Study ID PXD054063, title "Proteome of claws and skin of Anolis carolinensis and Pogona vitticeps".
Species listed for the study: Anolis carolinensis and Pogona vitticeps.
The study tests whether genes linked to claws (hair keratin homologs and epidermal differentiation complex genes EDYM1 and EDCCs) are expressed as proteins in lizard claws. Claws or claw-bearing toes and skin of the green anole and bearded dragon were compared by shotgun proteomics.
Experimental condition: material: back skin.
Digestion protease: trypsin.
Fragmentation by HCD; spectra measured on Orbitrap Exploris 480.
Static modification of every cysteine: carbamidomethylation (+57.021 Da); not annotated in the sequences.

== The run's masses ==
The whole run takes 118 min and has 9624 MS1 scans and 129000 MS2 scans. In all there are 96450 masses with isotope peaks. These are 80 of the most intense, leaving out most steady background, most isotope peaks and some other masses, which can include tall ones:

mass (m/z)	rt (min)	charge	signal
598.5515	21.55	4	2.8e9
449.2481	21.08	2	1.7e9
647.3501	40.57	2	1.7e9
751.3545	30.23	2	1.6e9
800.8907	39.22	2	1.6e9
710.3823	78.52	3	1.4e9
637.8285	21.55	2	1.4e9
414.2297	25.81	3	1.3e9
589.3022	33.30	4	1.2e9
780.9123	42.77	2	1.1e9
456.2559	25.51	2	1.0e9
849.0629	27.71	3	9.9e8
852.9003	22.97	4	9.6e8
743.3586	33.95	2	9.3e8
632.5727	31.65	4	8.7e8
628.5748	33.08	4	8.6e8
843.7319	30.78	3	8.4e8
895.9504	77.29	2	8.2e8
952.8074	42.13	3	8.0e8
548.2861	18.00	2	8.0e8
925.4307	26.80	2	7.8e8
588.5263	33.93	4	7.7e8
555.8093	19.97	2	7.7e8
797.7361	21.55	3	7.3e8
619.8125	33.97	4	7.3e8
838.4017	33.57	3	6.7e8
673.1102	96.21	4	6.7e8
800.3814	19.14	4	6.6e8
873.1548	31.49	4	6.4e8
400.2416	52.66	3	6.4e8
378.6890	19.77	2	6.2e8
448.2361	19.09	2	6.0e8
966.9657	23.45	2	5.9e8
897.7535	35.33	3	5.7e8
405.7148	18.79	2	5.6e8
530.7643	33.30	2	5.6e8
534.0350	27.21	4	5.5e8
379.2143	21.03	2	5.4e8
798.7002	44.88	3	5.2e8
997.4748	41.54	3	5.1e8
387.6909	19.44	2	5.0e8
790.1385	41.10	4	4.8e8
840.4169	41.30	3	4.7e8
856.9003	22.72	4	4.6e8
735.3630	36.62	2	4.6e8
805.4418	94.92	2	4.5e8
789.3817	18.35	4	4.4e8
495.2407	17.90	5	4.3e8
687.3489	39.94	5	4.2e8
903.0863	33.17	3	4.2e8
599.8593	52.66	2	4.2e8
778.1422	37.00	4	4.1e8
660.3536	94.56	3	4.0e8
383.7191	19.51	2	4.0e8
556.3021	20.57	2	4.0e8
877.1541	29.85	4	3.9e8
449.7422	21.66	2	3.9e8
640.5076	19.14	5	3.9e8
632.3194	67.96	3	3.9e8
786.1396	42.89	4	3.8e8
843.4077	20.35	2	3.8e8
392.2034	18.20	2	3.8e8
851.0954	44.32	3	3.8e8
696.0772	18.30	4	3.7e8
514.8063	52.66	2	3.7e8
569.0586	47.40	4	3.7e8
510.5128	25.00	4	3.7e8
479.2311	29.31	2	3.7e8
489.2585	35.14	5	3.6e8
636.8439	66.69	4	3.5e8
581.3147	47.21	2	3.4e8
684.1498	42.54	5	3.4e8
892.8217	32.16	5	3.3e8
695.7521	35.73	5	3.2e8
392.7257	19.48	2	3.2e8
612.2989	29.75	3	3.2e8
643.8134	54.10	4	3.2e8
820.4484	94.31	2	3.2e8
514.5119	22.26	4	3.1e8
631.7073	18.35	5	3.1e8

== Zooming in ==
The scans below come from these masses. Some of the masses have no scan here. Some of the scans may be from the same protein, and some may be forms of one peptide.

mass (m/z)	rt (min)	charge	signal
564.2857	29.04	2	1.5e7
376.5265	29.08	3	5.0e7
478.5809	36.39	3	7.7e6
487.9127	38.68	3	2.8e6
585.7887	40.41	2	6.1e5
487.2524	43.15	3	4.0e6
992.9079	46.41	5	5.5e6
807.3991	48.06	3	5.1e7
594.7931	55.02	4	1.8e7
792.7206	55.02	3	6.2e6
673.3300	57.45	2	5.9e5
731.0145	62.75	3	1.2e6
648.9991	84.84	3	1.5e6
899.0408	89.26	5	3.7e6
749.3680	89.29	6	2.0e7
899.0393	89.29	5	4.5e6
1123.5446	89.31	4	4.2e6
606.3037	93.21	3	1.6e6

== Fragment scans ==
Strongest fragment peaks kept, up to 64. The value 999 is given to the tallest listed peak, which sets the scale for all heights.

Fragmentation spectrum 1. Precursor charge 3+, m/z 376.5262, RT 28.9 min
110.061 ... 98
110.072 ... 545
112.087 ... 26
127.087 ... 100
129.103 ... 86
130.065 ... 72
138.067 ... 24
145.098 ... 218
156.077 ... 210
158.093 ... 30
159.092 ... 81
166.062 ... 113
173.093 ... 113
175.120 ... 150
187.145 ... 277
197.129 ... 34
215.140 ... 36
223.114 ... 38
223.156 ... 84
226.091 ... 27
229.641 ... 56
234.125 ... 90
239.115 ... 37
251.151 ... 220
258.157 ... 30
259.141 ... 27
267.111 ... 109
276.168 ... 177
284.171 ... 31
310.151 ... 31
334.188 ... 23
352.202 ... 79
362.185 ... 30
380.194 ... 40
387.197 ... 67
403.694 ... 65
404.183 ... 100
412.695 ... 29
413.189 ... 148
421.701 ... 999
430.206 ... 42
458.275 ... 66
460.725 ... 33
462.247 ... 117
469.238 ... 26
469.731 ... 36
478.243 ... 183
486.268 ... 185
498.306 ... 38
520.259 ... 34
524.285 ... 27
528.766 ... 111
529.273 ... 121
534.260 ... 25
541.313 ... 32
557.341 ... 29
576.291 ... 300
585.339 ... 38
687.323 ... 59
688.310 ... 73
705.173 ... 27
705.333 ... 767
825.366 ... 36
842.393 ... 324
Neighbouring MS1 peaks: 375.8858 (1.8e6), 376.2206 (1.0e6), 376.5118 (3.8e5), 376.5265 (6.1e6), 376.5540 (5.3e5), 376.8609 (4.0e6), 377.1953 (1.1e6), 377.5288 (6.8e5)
Interpreted peaks: 175.120 y1, 276.168 y2, 462.247 y3, 576.291 y4, 705.333 y5, 842.393 y6, 421.701 y6^2+, 478.243 y7^2+, 528.766 y8^2+, 173.093 b2, 158.093 y1-NH3, 258.157 y2-H2O, 259.141 y2-NH3, 223.114 y3-NH3^2+, 687.323 y5-H2O, 688.310 y5-NH3, 825.366 y6-NH3, 412.695 y6-H2O^2+, 413.189 y6-NH3^2+, 469.238 y7-H2O^2+, 469.731 y7-NH3^2+, 145.098 a2, 187.145 internal-TL-CO, 197.129 internal-TL-H2O, 215.140 internal-TL, 223.156 internal-LH-CO, 239.115 internal-HE-CO, 251.151 internal-LH, 267.111 internal-HE, 334.188 internal-TLH-H2O, 352.202 internal-TLH, 362.185 internal-LHE-H2O, 380.194 internal-LHE, 110.072 immonium H, 112.087 immonium R-NH3, 159.092 immonium W, 529.273 y8^2+ 13C
Possible sequences:
* ATLHENWTR [0.99]

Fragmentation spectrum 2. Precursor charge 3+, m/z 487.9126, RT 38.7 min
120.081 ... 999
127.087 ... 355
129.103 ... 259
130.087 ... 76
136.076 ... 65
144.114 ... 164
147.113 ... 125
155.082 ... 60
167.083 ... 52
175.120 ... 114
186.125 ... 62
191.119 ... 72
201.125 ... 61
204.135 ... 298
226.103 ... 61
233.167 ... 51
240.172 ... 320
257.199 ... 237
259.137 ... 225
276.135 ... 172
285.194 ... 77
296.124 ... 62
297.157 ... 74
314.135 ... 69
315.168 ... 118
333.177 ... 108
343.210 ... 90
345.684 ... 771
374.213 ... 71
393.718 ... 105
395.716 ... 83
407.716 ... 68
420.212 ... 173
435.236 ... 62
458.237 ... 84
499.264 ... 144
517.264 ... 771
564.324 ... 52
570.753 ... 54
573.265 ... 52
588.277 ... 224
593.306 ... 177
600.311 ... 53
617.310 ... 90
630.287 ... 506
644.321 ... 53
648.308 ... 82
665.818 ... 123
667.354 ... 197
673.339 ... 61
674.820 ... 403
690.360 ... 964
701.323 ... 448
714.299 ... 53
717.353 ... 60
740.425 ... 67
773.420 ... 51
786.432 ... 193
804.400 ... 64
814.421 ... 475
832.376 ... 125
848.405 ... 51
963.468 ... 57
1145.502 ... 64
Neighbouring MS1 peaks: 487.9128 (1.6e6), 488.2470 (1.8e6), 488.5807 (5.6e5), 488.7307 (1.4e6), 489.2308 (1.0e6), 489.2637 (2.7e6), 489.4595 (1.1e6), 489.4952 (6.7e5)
Interpreted peaks: 147.113 y1, 204.135 y2, 333.177 y3, 420.212 y4, 517.264 y5, 259.137 y5^2+, 648.308 y6, 963.468 y9, 617.310 y11^2+, 674.820 y12^2+, 499.264 b4, 667.354 b6, 814.421 b7, 407.716 b7^2+, 129.103 y1-H2O, 130.087 y1-NH3, 186.125 y2-H2O, 630.287 y6-H2O, 848.405 y8-H2O, 665.818 y12-H2O^2+, 201.125 a2, 315.168 a3, 786.432 a7, 296.124 internal-PSE-H2O, 314.135 internal-PSE, 120.081 immonium F
Possible sequences:
* LS(fo)NRPAFMPSEGK [0.70]
* IS(fo)NRPAFMPSEGK [0.15]

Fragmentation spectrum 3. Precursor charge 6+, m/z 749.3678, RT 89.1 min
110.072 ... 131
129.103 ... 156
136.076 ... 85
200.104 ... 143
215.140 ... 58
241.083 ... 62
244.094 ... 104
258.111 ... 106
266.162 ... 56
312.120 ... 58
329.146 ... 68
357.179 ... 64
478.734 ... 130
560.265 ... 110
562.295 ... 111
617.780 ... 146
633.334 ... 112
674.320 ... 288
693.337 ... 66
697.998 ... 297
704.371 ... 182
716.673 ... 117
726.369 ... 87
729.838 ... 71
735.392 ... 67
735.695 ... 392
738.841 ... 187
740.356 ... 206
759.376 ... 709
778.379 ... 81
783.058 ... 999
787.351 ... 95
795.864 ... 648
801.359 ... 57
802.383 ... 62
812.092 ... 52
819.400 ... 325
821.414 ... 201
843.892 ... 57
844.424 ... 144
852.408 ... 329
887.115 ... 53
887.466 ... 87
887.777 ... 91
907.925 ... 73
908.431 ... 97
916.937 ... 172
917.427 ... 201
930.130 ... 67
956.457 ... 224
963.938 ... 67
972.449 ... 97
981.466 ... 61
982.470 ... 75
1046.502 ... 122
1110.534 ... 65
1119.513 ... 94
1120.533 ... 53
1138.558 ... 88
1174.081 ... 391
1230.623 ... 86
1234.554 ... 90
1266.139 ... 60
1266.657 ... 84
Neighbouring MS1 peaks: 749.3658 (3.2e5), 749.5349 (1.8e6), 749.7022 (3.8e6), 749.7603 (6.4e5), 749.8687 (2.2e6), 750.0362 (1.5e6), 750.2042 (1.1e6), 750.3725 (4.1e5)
Interpreted peaks: 562.295 y5, 633.334 y6, 704.371 y7, 819.400 y8, 956.457 y9, 478.734 y9^2+, 1119.513 y10, 560.265 y10^2+, 1234.554 y11, 617.780 y11^2+, 674.320 y12^2+, 738.841 y13^2+, 795.864 y14^2+, 852.408 y15^2+, 916.937 y16^2+, 266.162 b2, 982.470 b17^2+, 1046.502 b18^2+, 697.998 b18^3+, 735.695 b19^3+, 1138.558 b20^2+, 759.376 b20^3+, 1174.081 b21^2+, 783.058 b21^3+, 1230.623 b22^2+, 1266.139 b23^2+, 844.424 b23^3+, 887.115 b24^3+, 930.130 b25^3+, 729.838 y13-H2O^2+, 787.351 y14-NH3^2+, 843.892 y15-NH3^2+, 907.925 y16-H2O^2+, 972.449 y17-NH3^2+, 1110.534 b10-H2O, 200.104 internal-AQ, 244.094 internal-QD, 258.111 internal-EQ, 329.146 internal-AQE, 357.179 internal-VEQ, 110.072 immonium H, 136.076 immonium Y, 908.431 y16-H2O^2+ 13C
Possible sequences:
* KHEAFESDLAAHQDRVEQIAAIAQELNELDYHDAASVNSR [0.99]

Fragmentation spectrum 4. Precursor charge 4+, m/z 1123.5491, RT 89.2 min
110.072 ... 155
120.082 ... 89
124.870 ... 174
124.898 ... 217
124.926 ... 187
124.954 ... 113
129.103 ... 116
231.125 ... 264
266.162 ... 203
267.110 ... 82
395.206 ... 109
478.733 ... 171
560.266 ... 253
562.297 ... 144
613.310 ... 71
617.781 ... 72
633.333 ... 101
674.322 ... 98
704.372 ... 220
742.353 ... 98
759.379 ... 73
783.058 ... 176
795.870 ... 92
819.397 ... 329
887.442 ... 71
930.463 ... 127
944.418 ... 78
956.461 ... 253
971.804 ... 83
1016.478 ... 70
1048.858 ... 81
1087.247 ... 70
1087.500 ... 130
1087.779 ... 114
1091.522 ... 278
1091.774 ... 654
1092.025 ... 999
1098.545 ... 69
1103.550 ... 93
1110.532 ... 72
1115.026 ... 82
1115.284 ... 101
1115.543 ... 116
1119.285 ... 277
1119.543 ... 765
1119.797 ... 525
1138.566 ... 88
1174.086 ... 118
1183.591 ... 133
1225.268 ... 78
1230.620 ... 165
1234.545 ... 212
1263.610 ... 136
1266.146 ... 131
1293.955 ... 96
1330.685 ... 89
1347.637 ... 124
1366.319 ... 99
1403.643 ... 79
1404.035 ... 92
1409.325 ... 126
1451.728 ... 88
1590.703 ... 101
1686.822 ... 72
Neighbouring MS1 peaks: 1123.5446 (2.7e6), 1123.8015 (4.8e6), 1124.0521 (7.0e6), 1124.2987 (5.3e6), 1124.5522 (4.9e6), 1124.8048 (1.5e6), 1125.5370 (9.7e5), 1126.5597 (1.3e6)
The same neutral mass as scan 3, in a different charge state and at about the same time. Shared peaks include that scan's y8, y9, y9^2+, y10^2+, y11, y11^2+, y12^2+ and y14^2+.
Interpreted peaks: 562.297 y5, 633.333 y6, 704.372 y7, 819.397 y8, 956.461 y9, 478.733 y9^2+, 1119.543 y10, 560.266 y10^2+, 1234.545 y11, 617.781 y11^2+, 1347.637 y12, 674.322 y12^2+, 1590.703 y14, 795.870 y14^2+, 1016.478 y18^2+, 1366.319 y37^3+, 1409.325 y38^3+, 1091.522 y39^4+, 266.162 b2, 395.206 b3, 613.310 b5, 742.353 b6, 944.418 b8, 1138.566 b20^2+, 759.379 b20^3+, 1174.086 b21^2+, 783.058 b21^3+, 1230.620 b22^2+, 1266.146 b23^2+, 1048.858 b28^3+, 1686.822 b30^2+, 1110.532 b10-H2O, 1119.285 p-NH3^4+, 267.110 internal-HE, 110.072 immonium H, 120.082 immonium F, 1091.774 y39^4+ 13C, 1092.025 y39^4+ 13C2
Possible sequences:
* KHEAFESDLAAHQDRVEQIAAIAQELNELDYHDAASVNSR [0.90]

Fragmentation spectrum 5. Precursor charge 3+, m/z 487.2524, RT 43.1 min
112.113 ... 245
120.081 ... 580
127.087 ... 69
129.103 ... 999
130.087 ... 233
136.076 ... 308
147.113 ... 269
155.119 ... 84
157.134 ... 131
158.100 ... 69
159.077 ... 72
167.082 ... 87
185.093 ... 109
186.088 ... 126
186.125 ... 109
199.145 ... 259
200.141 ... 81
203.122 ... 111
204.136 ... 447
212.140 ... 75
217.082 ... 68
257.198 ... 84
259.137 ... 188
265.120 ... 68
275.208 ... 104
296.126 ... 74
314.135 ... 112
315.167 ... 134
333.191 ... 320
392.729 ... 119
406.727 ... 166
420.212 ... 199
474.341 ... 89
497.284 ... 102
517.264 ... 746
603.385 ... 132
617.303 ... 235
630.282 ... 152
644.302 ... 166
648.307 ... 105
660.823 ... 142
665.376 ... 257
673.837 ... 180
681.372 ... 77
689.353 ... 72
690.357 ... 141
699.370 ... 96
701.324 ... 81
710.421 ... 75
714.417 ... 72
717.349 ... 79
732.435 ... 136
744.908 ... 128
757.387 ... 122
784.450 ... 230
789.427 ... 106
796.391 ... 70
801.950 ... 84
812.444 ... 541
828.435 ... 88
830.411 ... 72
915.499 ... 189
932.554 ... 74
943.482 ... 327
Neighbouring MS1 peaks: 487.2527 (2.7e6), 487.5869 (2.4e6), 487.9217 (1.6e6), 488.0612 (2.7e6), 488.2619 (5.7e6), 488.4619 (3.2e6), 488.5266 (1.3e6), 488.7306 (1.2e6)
Interpreted peaks: 147.113 y1, 204.136 y2, 420.212 y4, 517.264 y5, 259.137 y5^2+, 648.307 y6, 617.303 y11^2+, 660.823 y12^2+, 497.284 b4, 665.376 b6, 333.191 b6^2+, 812.444 b7, 406.727 b7^2+, 943.482 b8, 129.103 y1-H2O, 130.087 y1-NH3, 186.125 y2-H2O, 315.167 y3-H2O, 112.113 a1, 199.145 a2, 784.450 a7, 167.082 internal-PS-H2O, 185.093 internal-PS, 217.082 internal-SE, 296.126 internal-PSE-H2O, 314.135 internal-PSE, 120.081 immonium F
Possible sequences:
* (+26)-LSNRPAFMPSEGK [0.70]
* (+26)-ISNRPAFMPSEGK [0.15]
* something else [0.15]

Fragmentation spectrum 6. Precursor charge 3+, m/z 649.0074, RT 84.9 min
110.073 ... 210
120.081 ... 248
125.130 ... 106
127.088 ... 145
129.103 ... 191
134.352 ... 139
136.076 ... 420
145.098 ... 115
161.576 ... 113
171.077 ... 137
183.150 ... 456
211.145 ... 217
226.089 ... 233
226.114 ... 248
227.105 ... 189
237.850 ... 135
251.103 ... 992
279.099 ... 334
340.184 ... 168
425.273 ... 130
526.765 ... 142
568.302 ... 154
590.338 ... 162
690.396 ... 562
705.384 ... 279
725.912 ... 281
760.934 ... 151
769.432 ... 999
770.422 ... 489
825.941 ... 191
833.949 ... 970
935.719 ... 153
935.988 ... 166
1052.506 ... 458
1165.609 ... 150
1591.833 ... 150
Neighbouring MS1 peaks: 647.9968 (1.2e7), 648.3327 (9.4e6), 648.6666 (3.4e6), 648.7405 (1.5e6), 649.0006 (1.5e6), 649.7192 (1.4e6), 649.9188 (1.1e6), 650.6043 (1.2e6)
Interpreted peaks: 590.338 y9^2+, 690.396 y11^2+, 725.912 y12^2+, 769.432 y13^2+, 833.949 y14^2+, 279.099 b2, 129.103 y1-H2O, 251.103 a2, 136.076 immonium Y
Possible sequences:
* DYESASLYEIRALMRK [0.90]

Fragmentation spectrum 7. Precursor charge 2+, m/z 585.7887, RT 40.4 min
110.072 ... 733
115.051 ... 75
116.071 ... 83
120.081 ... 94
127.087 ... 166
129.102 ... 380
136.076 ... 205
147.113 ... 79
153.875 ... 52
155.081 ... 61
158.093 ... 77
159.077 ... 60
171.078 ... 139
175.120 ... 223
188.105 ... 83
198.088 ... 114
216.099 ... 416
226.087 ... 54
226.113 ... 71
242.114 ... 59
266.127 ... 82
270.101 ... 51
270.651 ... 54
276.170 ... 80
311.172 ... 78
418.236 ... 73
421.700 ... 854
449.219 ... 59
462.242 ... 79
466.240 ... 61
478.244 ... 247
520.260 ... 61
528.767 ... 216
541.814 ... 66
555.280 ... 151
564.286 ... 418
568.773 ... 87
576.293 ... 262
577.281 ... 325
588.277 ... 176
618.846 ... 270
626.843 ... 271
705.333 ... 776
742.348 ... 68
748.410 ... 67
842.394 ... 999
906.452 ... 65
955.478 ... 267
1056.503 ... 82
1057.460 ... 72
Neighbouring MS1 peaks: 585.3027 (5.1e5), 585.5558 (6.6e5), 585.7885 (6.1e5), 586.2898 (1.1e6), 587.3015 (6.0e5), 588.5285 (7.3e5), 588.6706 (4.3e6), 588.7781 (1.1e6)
Relative to scan 1, the neutral mass is about 43.01 Da heavier. Recurring here: that scan's y2, y3, y4, y5, y6, y6^2+, y7^2+ and y8^2+. Shifted by that mass: that scan's b2 to 216.099.
Interpreted peaks: 175.120 y1, 276.170 y2, 462.242 y3, 576.293 y4, 705.333 y5, 842.394 y6, 421.700 y6^2+, 955.478 y7, 478.244 y7^2+, 528.767 y8^2+, 115.051 b1, 216.099 b2, 466.240 b4, 158.093 y1-NH3, 520.260 y8-NH3^2+, 198.088 b2-H2O, 311.172 b3-H2O, 188.105 a2, 577.281 p-NH3^2+, 110.072 immonium H
Possible sequences:
* (carb)-ATLHENWTR [0.90]

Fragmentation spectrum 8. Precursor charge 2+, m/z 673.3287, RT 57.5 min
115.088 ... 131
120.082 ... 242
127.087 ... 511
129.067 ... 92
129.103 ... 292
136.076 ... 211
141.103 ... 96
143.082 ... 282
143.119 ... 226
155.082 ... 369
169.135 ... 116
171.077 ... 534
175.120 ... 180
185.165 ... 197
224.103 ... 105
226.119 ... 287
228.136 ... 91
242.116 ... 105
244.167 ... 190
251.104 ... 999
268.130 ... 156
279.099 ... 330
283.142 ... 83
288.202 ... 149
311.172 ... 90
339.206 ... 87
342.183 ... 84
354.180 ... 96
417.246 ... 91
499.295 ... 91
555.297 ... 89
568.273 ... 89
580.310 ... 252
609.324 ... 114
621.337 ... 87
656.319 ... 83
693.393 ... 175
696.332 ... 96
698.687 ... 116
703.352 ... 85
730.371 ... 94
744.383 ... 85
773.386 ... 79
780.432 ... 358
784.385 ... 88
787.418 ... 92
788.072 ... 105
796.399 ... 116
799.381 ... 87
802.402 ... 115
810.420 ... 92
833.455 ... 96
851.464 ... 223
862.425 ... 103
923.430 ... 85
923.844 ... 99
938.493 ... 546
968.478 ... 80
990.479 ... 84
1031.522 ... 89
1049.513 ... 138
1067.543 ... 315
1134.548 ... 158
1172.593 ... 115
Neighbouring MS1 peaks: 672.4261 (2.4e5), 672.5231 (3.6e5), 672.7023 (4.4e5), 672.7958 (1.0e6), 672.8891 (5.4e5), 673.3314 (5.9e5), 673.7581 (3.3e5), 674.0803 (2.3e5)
Interpreted peaks: 175.120 y1, 288.202 y2, 417.246 y3, 580.310 y4, 693.393 y5, 780.432 y6, 851.464 y7, 938.493 y8, 1067.543 y9, 279.099 b2, 833.455 y7-H2O, 1049.513 y9-H2O, 251.104 a2, 136.076 immonium Y
Possible sequences:
* DYESASLYEIR [0.90]

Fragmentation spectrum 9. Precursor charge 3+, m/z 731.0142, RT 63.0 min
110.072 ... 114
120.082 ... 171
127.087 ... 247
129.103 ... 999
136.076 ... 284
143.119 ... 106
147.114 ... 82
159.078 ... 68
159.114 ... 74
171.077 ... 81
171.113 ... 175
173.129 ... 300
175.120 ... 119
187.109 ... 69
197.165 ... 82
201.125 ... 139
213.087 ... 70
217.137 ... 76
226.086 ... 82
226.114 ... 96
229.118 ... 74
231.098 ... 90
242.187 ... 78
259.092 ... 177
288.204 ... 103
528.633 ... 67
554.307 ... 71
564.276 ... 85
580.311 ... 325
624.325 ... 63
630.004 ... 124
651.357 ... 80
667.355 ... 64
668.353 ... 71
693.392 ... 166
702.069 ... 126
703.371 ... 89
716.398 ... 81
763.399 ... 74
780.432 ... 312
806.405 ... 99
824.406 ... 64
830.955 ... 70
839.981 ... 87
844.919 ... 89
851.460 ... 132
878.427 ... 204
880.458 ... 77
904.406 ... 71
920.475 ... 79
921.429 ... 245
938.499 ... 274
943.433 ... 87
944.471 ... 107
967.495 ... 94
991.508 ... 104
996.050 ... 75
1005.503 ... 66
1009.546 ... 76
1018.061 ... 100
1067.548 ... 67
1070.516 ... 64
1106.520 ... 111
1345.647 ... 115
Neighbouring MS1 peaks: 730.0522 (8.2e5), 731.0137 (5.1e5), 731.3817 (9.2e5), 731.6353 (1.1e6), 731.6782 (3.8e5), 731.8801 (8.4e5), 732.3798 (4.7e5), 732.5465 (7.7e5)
Against scan 8, this peptide measures about 845.38 Da heavier. The peaks in common include that scan's y1, y2, y4, y5, y6, y7, y8 and y9.
Interpreted peaks: 175.120 y1, 288.204 y2, 580.311 y4, 693.392 y5, 780.432 y6, 851.460 y7, 938.499 y8, 1067.548 y9, 1345.647 y11, 844.919 y14^2+, 259.092 b2, 763.399 y6-NH3, 920.475 y8-H2O, 943.433 b8-H2O, 231.098 a2, 136.076 immonium Y
Possible sequences:
* EEMLSQKDYESASLYEIR [0.98]

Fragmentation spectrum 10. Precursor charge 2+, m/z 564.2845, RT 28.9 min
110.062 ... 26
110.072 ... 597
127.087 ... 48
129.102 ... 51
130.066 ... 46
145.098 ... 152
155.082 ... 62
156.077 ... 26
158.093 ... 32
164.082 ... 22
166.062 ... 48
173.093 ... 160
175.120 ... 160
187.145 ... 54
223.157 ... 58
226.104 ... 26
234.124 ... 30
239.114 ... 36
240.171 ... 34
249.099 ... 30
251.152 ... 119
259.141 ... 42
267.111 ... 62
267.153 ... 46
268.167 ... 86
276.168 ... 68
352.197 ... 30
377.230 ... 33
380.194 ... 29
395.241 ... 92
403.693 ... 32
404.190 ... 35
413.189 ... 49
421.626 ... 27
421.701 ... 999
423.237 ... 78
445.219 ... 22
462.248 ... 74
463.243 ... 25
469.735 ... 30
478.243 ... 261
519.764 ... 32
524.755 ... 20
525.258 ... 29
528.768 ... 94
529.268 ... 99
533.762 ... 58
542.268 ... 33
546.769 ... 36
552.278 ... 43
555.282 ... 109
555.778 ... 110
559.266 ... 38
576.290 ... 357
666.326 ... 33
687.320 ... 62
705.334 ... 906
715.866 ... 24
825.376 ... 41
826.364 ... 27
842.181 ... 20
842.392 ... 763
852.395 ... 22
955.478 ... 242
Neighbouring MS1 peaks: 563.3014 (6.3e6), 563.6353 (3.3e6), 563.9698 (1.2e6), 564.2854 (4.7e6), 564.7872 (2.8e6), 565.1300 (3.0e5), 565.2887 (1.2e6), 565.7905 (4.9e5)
Same neutral mass as scan 1, at another charge and at about the same time. Shared peaks include that scan's y2, y3, y4, y5, y6, y6^2+, y7^2+ and y8^2+.
Interpreted peaks: 175.120 y1, 276.168 y2, 462.248 y3, 576.290 y4, 705.334 y5, 842.392 y6, 421.701 y6^2+, 955.478 y7, 478.243 y7^2+, 528.768 y8^2+, 173.093 b2, 423.237 b4, 552.278 b5, 666.326 b6, 158.093 y1-NH3, 259.141 y2-NH3, 445.219 y3-NH3, 559.266 y4-NH3, 687.320 y5-H2O, 413.189 y6-NH3^2+, 519.764 y8-H2O^2+, 155.082 b2-H2O, 268.167 b3-H2O, 145.098 a2, 395.241 a4, 555.282 p-H2O^2+, 223.157 internal-LH-CO, 239.114 internal-HE-CO, 249.099 internal-HE-H2O, 251.152 internal-LH, 267.111 internal-HE, 352.197 internal-TLH, 380.194 internal-LHE, 110.072 immonium H, 529.268 y8^2+ 13C, 555.778 p-H2O^2+ 13C
Possible sequences:
* ATLHENWTR [0.99]

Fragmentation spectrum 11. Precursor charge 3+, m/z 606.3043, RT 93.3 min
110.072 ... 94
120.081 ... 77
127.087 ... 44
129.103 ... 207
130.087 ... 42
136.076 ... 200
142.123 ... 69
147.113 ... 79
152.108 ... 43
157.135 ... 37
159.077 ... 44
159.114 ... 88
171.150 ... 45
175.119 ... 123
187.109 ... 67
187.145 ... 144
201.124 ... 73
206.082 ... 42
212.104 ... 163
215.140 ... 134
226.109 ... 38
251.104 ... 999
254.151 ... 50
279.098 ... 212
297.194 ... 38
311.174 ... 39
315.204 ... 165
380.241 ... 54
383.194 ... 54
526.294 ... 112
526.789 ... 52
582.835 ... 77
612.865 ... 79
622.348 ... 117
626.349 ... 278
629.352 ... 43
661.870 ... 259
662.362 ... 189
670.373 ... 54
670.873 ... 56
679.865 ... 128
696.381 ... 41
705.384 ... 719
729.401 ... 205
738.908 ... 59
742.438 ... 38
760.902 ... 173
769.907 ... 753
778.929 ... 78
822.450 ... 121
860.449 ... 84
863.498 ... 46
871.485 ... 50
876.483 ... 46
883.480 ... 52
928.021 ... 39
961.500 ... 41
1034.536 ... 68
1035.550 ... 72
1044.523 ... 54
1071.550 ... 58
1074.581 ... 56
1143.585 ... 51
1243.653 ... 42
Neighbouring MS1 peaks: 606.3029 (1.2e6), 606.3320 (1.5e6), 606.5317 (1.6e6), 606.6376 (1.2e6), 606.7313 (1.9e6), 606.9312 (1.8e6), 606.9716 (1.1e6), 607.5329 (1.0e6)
Compared with scan 6, this peptide measures about 128.11 Da lighter. Recurring here: scan 6's b2. Shifted by that mass, divided by the ion's charge: that scan's y9^2+ to 526.294 (y8^2+ here), y11^2+ to 626.349 (y10^2+ here), y12^2+ to 661.870 (y11^2+ here), y13^2+ to 705.384 (y12^2+ here), y14^2+ to 769.907 (y13^2+ here).
Interpreted peaks: 175.119 y1, 380.241 y6^2+, 526.294 y8^2+, 582.835 y9^2+, 626.349 y10^2+, 661.870 y11^2+, 705.384 y12^2+, 769.907 y13^2+, 279.098 b2, 629.352 y5-NH3, 742.438 y6-NH3, 871.485 y7-NH3, 1034.536 y8-NH3, 696.381 y12-H2O^2+, 760.902 y13-H2O^2+, 251.104 a2, 159.077 internal-SA, 201.124 internal-SL, 136.076 immonium Y
Possible sequences:
* DYESASLYEIRALMR [0.99]

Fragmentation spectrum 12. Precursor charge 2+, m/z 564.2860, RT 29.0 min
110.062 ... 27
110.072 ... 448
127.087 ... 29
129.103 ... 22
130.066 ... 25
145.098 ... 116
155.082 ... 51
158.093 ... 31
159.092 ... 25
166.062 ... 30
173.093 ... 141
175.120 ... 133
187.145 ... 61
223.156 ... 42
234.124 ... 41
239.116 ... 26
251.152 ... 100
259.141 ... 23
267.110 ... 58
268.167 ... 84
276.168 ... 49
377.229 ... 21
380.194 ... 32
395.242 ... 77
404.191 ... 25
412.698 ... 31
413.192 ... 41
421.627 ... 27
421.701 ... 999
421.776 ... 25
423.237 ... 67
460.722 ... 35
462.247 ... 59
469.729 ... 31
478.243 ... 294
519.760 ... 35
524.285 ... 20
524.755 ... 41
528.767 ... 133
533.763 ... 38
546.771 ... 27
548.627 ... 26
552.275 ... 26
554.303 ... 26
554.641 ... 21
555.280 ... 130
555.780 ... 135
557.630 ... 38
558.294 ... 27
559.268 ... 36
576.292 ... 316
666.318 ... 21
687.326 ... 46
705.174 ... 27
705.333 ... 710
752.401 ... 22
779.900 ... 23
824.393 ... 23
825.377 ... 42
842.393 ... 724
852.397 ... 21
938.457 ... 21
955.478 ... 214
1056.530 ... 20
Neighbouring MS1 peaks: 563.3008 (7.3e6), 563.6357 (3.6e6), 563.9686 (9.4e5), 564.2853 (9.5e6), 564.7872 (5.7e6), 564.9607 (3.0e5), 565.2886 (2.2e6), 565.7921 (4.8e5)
The same neutral mass as scan 1, in a different charge state and at about the same time. The peaks in common include scan 1's y2, y3, y4, y5, y6, y6^2+, y7^2+ and y8^2+.
Interpreted peaks: 175.120 y1, 276.168 y2, 462.247 y3, 576.292 y4, 705.333 y5, 842.393 y6, 421.701 y6^2+, 955.478 y7, 478.243 y7^2+, 1056.530 y8, 528.767 y8^2+, 173.093 b2, 423.237 b4, 552.275 b5, 666.318 b6, 852.397 b7, 158.093 y1-NH3, 259.141 y2-NH3, 559.268 y4-NH3, 687.326 y5-H2O, 412.698 y6-H2O^2+, 413.192 y6-NH3^2+, 938.457 y7-NH3, 469.729 y7-NH3^2+, 519.760 y8-H2O^2+, 155.082 b2-H2O, 268.167 b3-H2O, 145.098 a2, 395.242 a4, 524.285 a5, 555.280 p-H2O^2+, 223.156 internal-LH-CO, 239.116 internal-HE-CO, 251.152 internal-LH, 267.110 internal-HE, 380.194 internal-LHE, 110.072 immonium H, 159.092 immonium W, 555.780 p-H2O^2+ 13C
Possible sequences:
* ATLHENWTR [0.99]

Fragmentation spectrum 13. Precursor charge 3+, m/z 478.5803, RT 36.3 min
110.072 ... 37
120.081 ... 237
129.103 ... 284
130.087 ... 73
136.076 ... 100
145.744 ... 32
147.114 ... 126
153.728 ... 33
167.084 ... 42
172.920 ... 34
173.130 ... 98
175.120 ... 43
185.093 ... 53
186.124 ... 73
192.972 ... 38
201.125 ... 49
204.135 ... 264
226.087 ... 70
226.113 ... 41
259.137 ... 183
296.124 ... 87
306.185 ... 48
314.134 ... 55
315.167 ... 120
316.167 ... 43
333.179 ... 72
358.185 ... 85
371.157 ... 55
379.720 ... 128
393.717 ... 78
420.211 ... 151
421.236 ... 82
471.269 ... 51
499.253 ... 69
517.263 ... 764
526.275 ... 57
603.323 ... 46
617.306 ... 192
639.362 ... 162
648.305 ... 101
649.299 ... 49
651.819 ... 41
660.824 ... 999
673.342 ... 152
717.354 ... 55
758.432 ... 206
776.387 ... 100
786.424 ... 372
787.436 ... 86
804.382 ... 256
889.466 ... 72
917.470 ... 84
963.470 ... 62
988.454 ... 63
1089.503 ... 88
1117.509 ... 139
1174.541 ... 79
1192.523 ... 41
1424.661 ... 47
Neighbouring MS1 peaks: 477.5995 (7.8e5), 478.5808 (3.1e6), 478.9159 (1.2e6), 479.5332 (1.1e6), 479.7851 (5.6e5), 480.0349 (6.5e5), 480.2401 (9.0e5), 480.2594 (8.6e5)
Interpreted peaks: 147.114 y1, 204.135 y2, 333.179 y3, 420.211 y4, 517.263 y5, 259.137 y5^2+, 648.305 y6, 963.470 y9, 617.306 y11^2+, 660.824 y12^2+, 201.125 b2, 315.167 b3, 471.269 b4, 639.362 b6, 786.424 b7, 393.717 b7^2+, 917.470 b8, 129.103 y1-H2O, 130.087 y1-NH3, 186.124 y2-H2O, 499.253 y5-H2O, 651.819 y12-H2O^2+, 173.130 a2, 758.432 a7, 167.084 internal-PS-H2O, 185.093 internal-PS, 296.124 internal-PSE-H2O, 314.134 internal-PSE, 316.167 internal-PAF, 358.185 internal-SNR, 371.157 internal-PSEG, 120.081 immonium F
Possible sequences:
* LSNRPAFMPSEGK [0.50]
* ISNRPAFMPSEGK [0.50]

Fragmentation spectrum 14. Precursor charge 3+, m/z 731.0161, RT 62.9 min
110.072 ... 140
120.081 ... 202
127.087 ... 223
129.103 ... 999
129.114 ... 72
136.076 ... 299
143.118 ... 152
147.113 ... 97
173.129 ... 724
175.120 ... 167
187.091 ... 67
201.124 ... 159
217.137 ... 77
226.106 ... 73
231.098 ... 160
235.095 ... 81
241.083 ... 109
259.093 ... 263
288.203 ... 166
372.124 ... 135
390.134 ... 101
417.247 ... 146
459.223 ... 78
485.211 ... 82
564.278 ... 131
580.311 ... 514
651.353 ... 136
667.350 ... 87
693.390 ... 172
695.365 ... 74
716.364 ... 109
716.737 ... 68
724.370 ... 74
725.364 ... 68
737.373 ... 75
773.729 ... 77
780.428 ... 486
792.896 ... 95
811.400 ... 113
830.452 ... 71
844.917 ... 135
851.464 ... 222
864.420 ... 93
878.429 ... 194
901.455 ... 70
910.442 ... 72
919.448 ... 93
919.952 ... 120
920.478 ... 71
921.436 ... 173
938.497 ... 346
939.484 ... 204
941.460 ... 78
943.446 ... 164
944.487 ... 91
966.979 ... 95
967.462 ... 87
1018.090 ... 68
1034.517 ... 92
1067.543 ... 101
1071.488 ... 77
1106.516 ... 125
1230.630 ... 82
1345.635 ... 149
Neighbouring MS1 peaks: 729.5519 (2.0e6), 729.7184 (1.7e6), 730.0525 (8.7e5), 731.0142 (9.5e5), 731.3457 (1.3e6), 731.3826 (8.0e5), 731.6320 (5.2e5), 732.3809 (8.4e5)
The same precursor as scan 9 and at about the same time. Shared peaks include that scan's y4, y5, y6, y7, y8, y9, y11 and y14^2+.
Interpreted peaks: 175.120 y1, 288.203 y2, 417.247 y3, 580.311 y4, 693.390 y5, 780.428 y6, 851.464 y7, 938.497 y8, 1067.543 y9, 1345.635 y11, 737.373 y12^2+, 844.917 y14^2+, 901.455 y15^2+, 966.979 y16^2+, 259.093 b2, 390.134 b3, 920.478 y8-H2O, 241.083 b2-H2O, 372.124 b3-H2O, 485.211 b4-H2O, 231.098 a2, 173.129 internal-LS-CO, 201.124 internal-LS, 459.223 internal-SQKD, 129.114 immonium R, 136.076 immonium Y
Possible sequences:
* EEMLSQKDYESASLYEIR [0.99]

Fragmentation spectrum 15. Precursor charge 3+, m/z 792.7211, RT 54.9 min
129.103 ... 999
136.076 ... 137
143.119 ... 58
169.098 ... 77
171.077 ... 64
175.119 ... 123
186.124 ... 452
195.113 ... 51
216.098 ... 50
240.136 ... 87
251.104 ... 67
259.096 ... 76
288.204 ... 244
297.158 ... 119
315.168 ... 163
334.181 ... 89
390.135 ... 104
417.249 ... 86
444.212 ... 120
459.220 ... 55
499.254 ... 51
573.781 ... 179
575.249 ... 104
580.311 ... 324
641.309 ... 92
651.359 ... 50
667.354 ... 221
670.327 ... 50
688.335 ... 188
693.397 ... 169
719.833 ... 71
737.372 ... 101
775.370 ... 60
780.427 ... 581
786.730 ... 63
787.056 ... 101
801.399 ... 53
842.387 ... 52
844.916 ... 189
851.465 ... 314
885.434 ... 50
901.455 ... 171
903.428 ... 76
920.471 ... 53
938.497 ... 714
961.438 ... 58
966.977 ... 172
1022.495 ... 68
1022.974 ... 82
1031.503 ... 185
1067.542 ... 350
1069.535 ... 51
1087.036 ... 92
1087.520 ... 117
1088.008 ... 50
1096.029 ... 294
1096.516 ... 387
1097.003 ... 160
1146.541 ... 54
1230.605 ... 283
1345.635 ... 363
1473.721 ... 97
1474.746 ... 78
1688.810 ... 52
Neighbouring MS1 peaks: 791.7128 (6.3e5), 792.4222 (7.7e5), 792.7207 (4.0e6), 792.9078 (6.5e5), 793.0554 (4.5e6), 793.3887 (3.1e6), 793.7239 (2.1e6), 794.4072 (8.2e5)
Compared with scan 14, the neutral mass is about 185.11 Da heavier. The peaks in common include that scan's y7, y8, y9, y11, y12^2+, y14^2+, y15^2+ and y16^2+. Shifted by that mass: that scan's b2 to 444.212 (b4 here), b3 to 575.249 (b5 here).
Interpreted peaks: 175.119 y1, 288.204 y2, 417.249 y3, 580.311 y4, 693.397 y5, 780.427 y6, 851.465 y7, 938.497 y8, 1067.542 y9, 1230.605 y10, 1345.635 y11, 1473.721 y12, 737.372 y12^2+, 801.399 y13^2+, 1688.810 y14, 844.916 y14^2+, 901.455 y15^2+, 966.977 y16^2+, 1096.029 y18^2+, 186.124 b2, 315.168 b3, 444.212 b4, 575.249 b5, 688.335 b6, 775.370 b7, 903.428 b8, 1146.541 b10, 573.781 b10^2+, 719.833 b12^2+, 842.387 b15^2+, 1022.495 y17-H2O^2+, 1022.974 y17-NH3^2+, 169.098 b2-NH3, 297.158 b3-H2O, 670.327 b6-H2O, 216.098 internal-SQ, 259.096 internal-EE, 390.135 internal-EEM, 459.220 internal-SQKD, 136.076 immonium Y
Possible sequences:
* GKEEMLSQKDYESASLYEIR [0.99]

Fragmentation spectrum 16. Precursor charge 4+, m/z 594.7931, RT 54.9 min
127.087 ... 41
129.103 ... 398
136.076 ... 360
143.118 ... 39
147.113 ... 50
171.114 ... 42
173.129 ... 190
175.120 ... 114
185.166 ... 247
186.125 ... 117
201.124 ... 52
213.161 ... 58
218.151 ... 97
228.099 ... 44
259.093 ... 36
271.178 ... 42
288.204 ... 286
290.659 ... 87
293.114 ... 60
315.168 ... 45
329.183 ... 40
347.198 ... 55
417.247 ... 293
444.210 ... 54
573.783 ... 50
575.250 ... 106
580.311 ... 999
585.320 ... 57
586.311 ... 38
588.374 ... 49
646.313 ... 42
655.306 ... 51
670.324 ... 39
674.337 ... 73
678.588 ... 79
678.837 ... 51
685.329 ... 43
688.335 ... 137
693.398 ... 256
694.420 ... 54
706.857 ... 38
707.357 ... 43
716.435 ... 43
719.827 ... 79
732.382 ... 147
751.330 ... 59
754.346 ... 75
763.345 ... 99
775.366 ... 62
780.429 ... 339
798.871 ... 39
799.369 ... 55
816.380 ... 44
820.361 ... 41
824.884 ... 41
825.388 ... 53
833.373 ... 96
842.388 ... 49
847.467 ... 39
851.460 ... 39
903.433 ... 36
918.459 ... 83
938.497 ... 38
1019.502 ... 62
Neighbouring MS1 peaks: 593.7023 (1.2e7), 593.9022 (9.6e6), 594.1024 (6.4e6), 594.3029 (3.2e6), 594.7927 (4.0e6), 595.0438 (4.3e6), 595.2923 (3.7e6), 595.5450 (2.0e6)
The same neutral mass as scan 15, in a different charge state and at about the same time. Shared peaks include scan 15's y1, y2, y3, y4, y5, y6, y7 and y8.
Interpreted peaks: 175.120 y1, 288.204 y2, 417.247 y3, 580.311 y4, 290.659 y4^2+, 693.398 y5, 347.198 y5^2+, 780.429 y6, 851.460 y7, 938.497 y8, 186.125 b2, 315.168 b3, 444.210 b4, 575.250 b5, 688.335 b6, 775.366 b7, 903.433 b8, 573.783 b10^2+, 655.306 b11^2+, 719.827 b12^2+, 763.345 b13^2+, 798.871 b14^2+, 842.388 b15^2+, 271.178 y2-NH3, 670.324 b6-H2O, 646.313 b11-H2O^2+, 754.346 b13-H2O^2+, 833.373 b15-H2O^2+, 173.129 internal-LS-CO, 201.124 internal-LS, 259.093 internal-EE, 293.114 internal-YE, 329.183 internal-LSQ, 136.076 immonium Y, 799.369 b14^2+ 13C
Possible sequences:
* GKEEMLSQKDYESASLYEIR [0.99]

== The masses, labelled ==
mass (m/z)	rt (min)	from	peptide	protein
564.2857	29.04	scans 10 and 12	ATLHENWTR	ACTN3
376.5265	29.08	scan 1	ATLHENWTR	ACTN3
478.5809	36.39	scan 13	LSNRPAFMPSEGK (I or L uncertain)	ACTN3
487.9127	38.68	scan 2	LS(fo)NRPAFMPSEGK (I or L uncertain)	ACTN3
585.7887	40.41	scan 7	(carb)-ATLHENWTR	ACTN3
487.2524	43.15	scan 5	(+26)-LSNRPAFMPSEGK (I or L uncertain)	ACTN3
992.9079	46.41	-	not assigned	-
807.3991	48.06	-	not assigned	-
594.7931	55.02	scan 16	GKEEMLSQKDYESASLYEIR	ACTN3
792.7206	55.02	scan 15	GKEEMLSQKDYESASLYEIR	ACTN3
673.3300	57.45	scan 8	DYESASLYEIR	ACTN3
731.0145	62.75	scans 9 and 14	EEMLSQKDYESASLYEIR	ACTN3
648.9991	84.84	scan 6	DYESASLYEIRALMRK	ACTN3
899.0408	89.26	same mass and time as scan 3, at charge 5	KHEAFESDLAAHQDRVEQIAAIAQELNELDYHDAASVNSR	ACTN3
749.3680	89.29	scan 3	KHEAFESDLAAHQDRVEQIAAIAQELNELDYHDAASVNSR	ACTN3
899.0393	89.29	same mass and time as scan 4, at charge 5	KHEAFESDLAAHQDRVEQIAAIAQELNELDYHDAASVNSR	ACTN3
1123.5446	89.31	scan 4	KHEAFESDLAAHQDRVEQIAAIAQELNELDYHDAASVNSR	ACTN3
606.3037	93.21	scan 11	DYESASLYEIRALMR	ACTN3

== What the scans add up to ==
- Scans 1, 2, 3, 4, 5, 6, 7, 8, 9, 10, 11, 12, 13, 14, 15 and 16: 8 peptides of Alpha-actinin-3 (ACTN3, A0A6J0V847). These scans cover residues 356-368 and 412-484 of its 896 residues.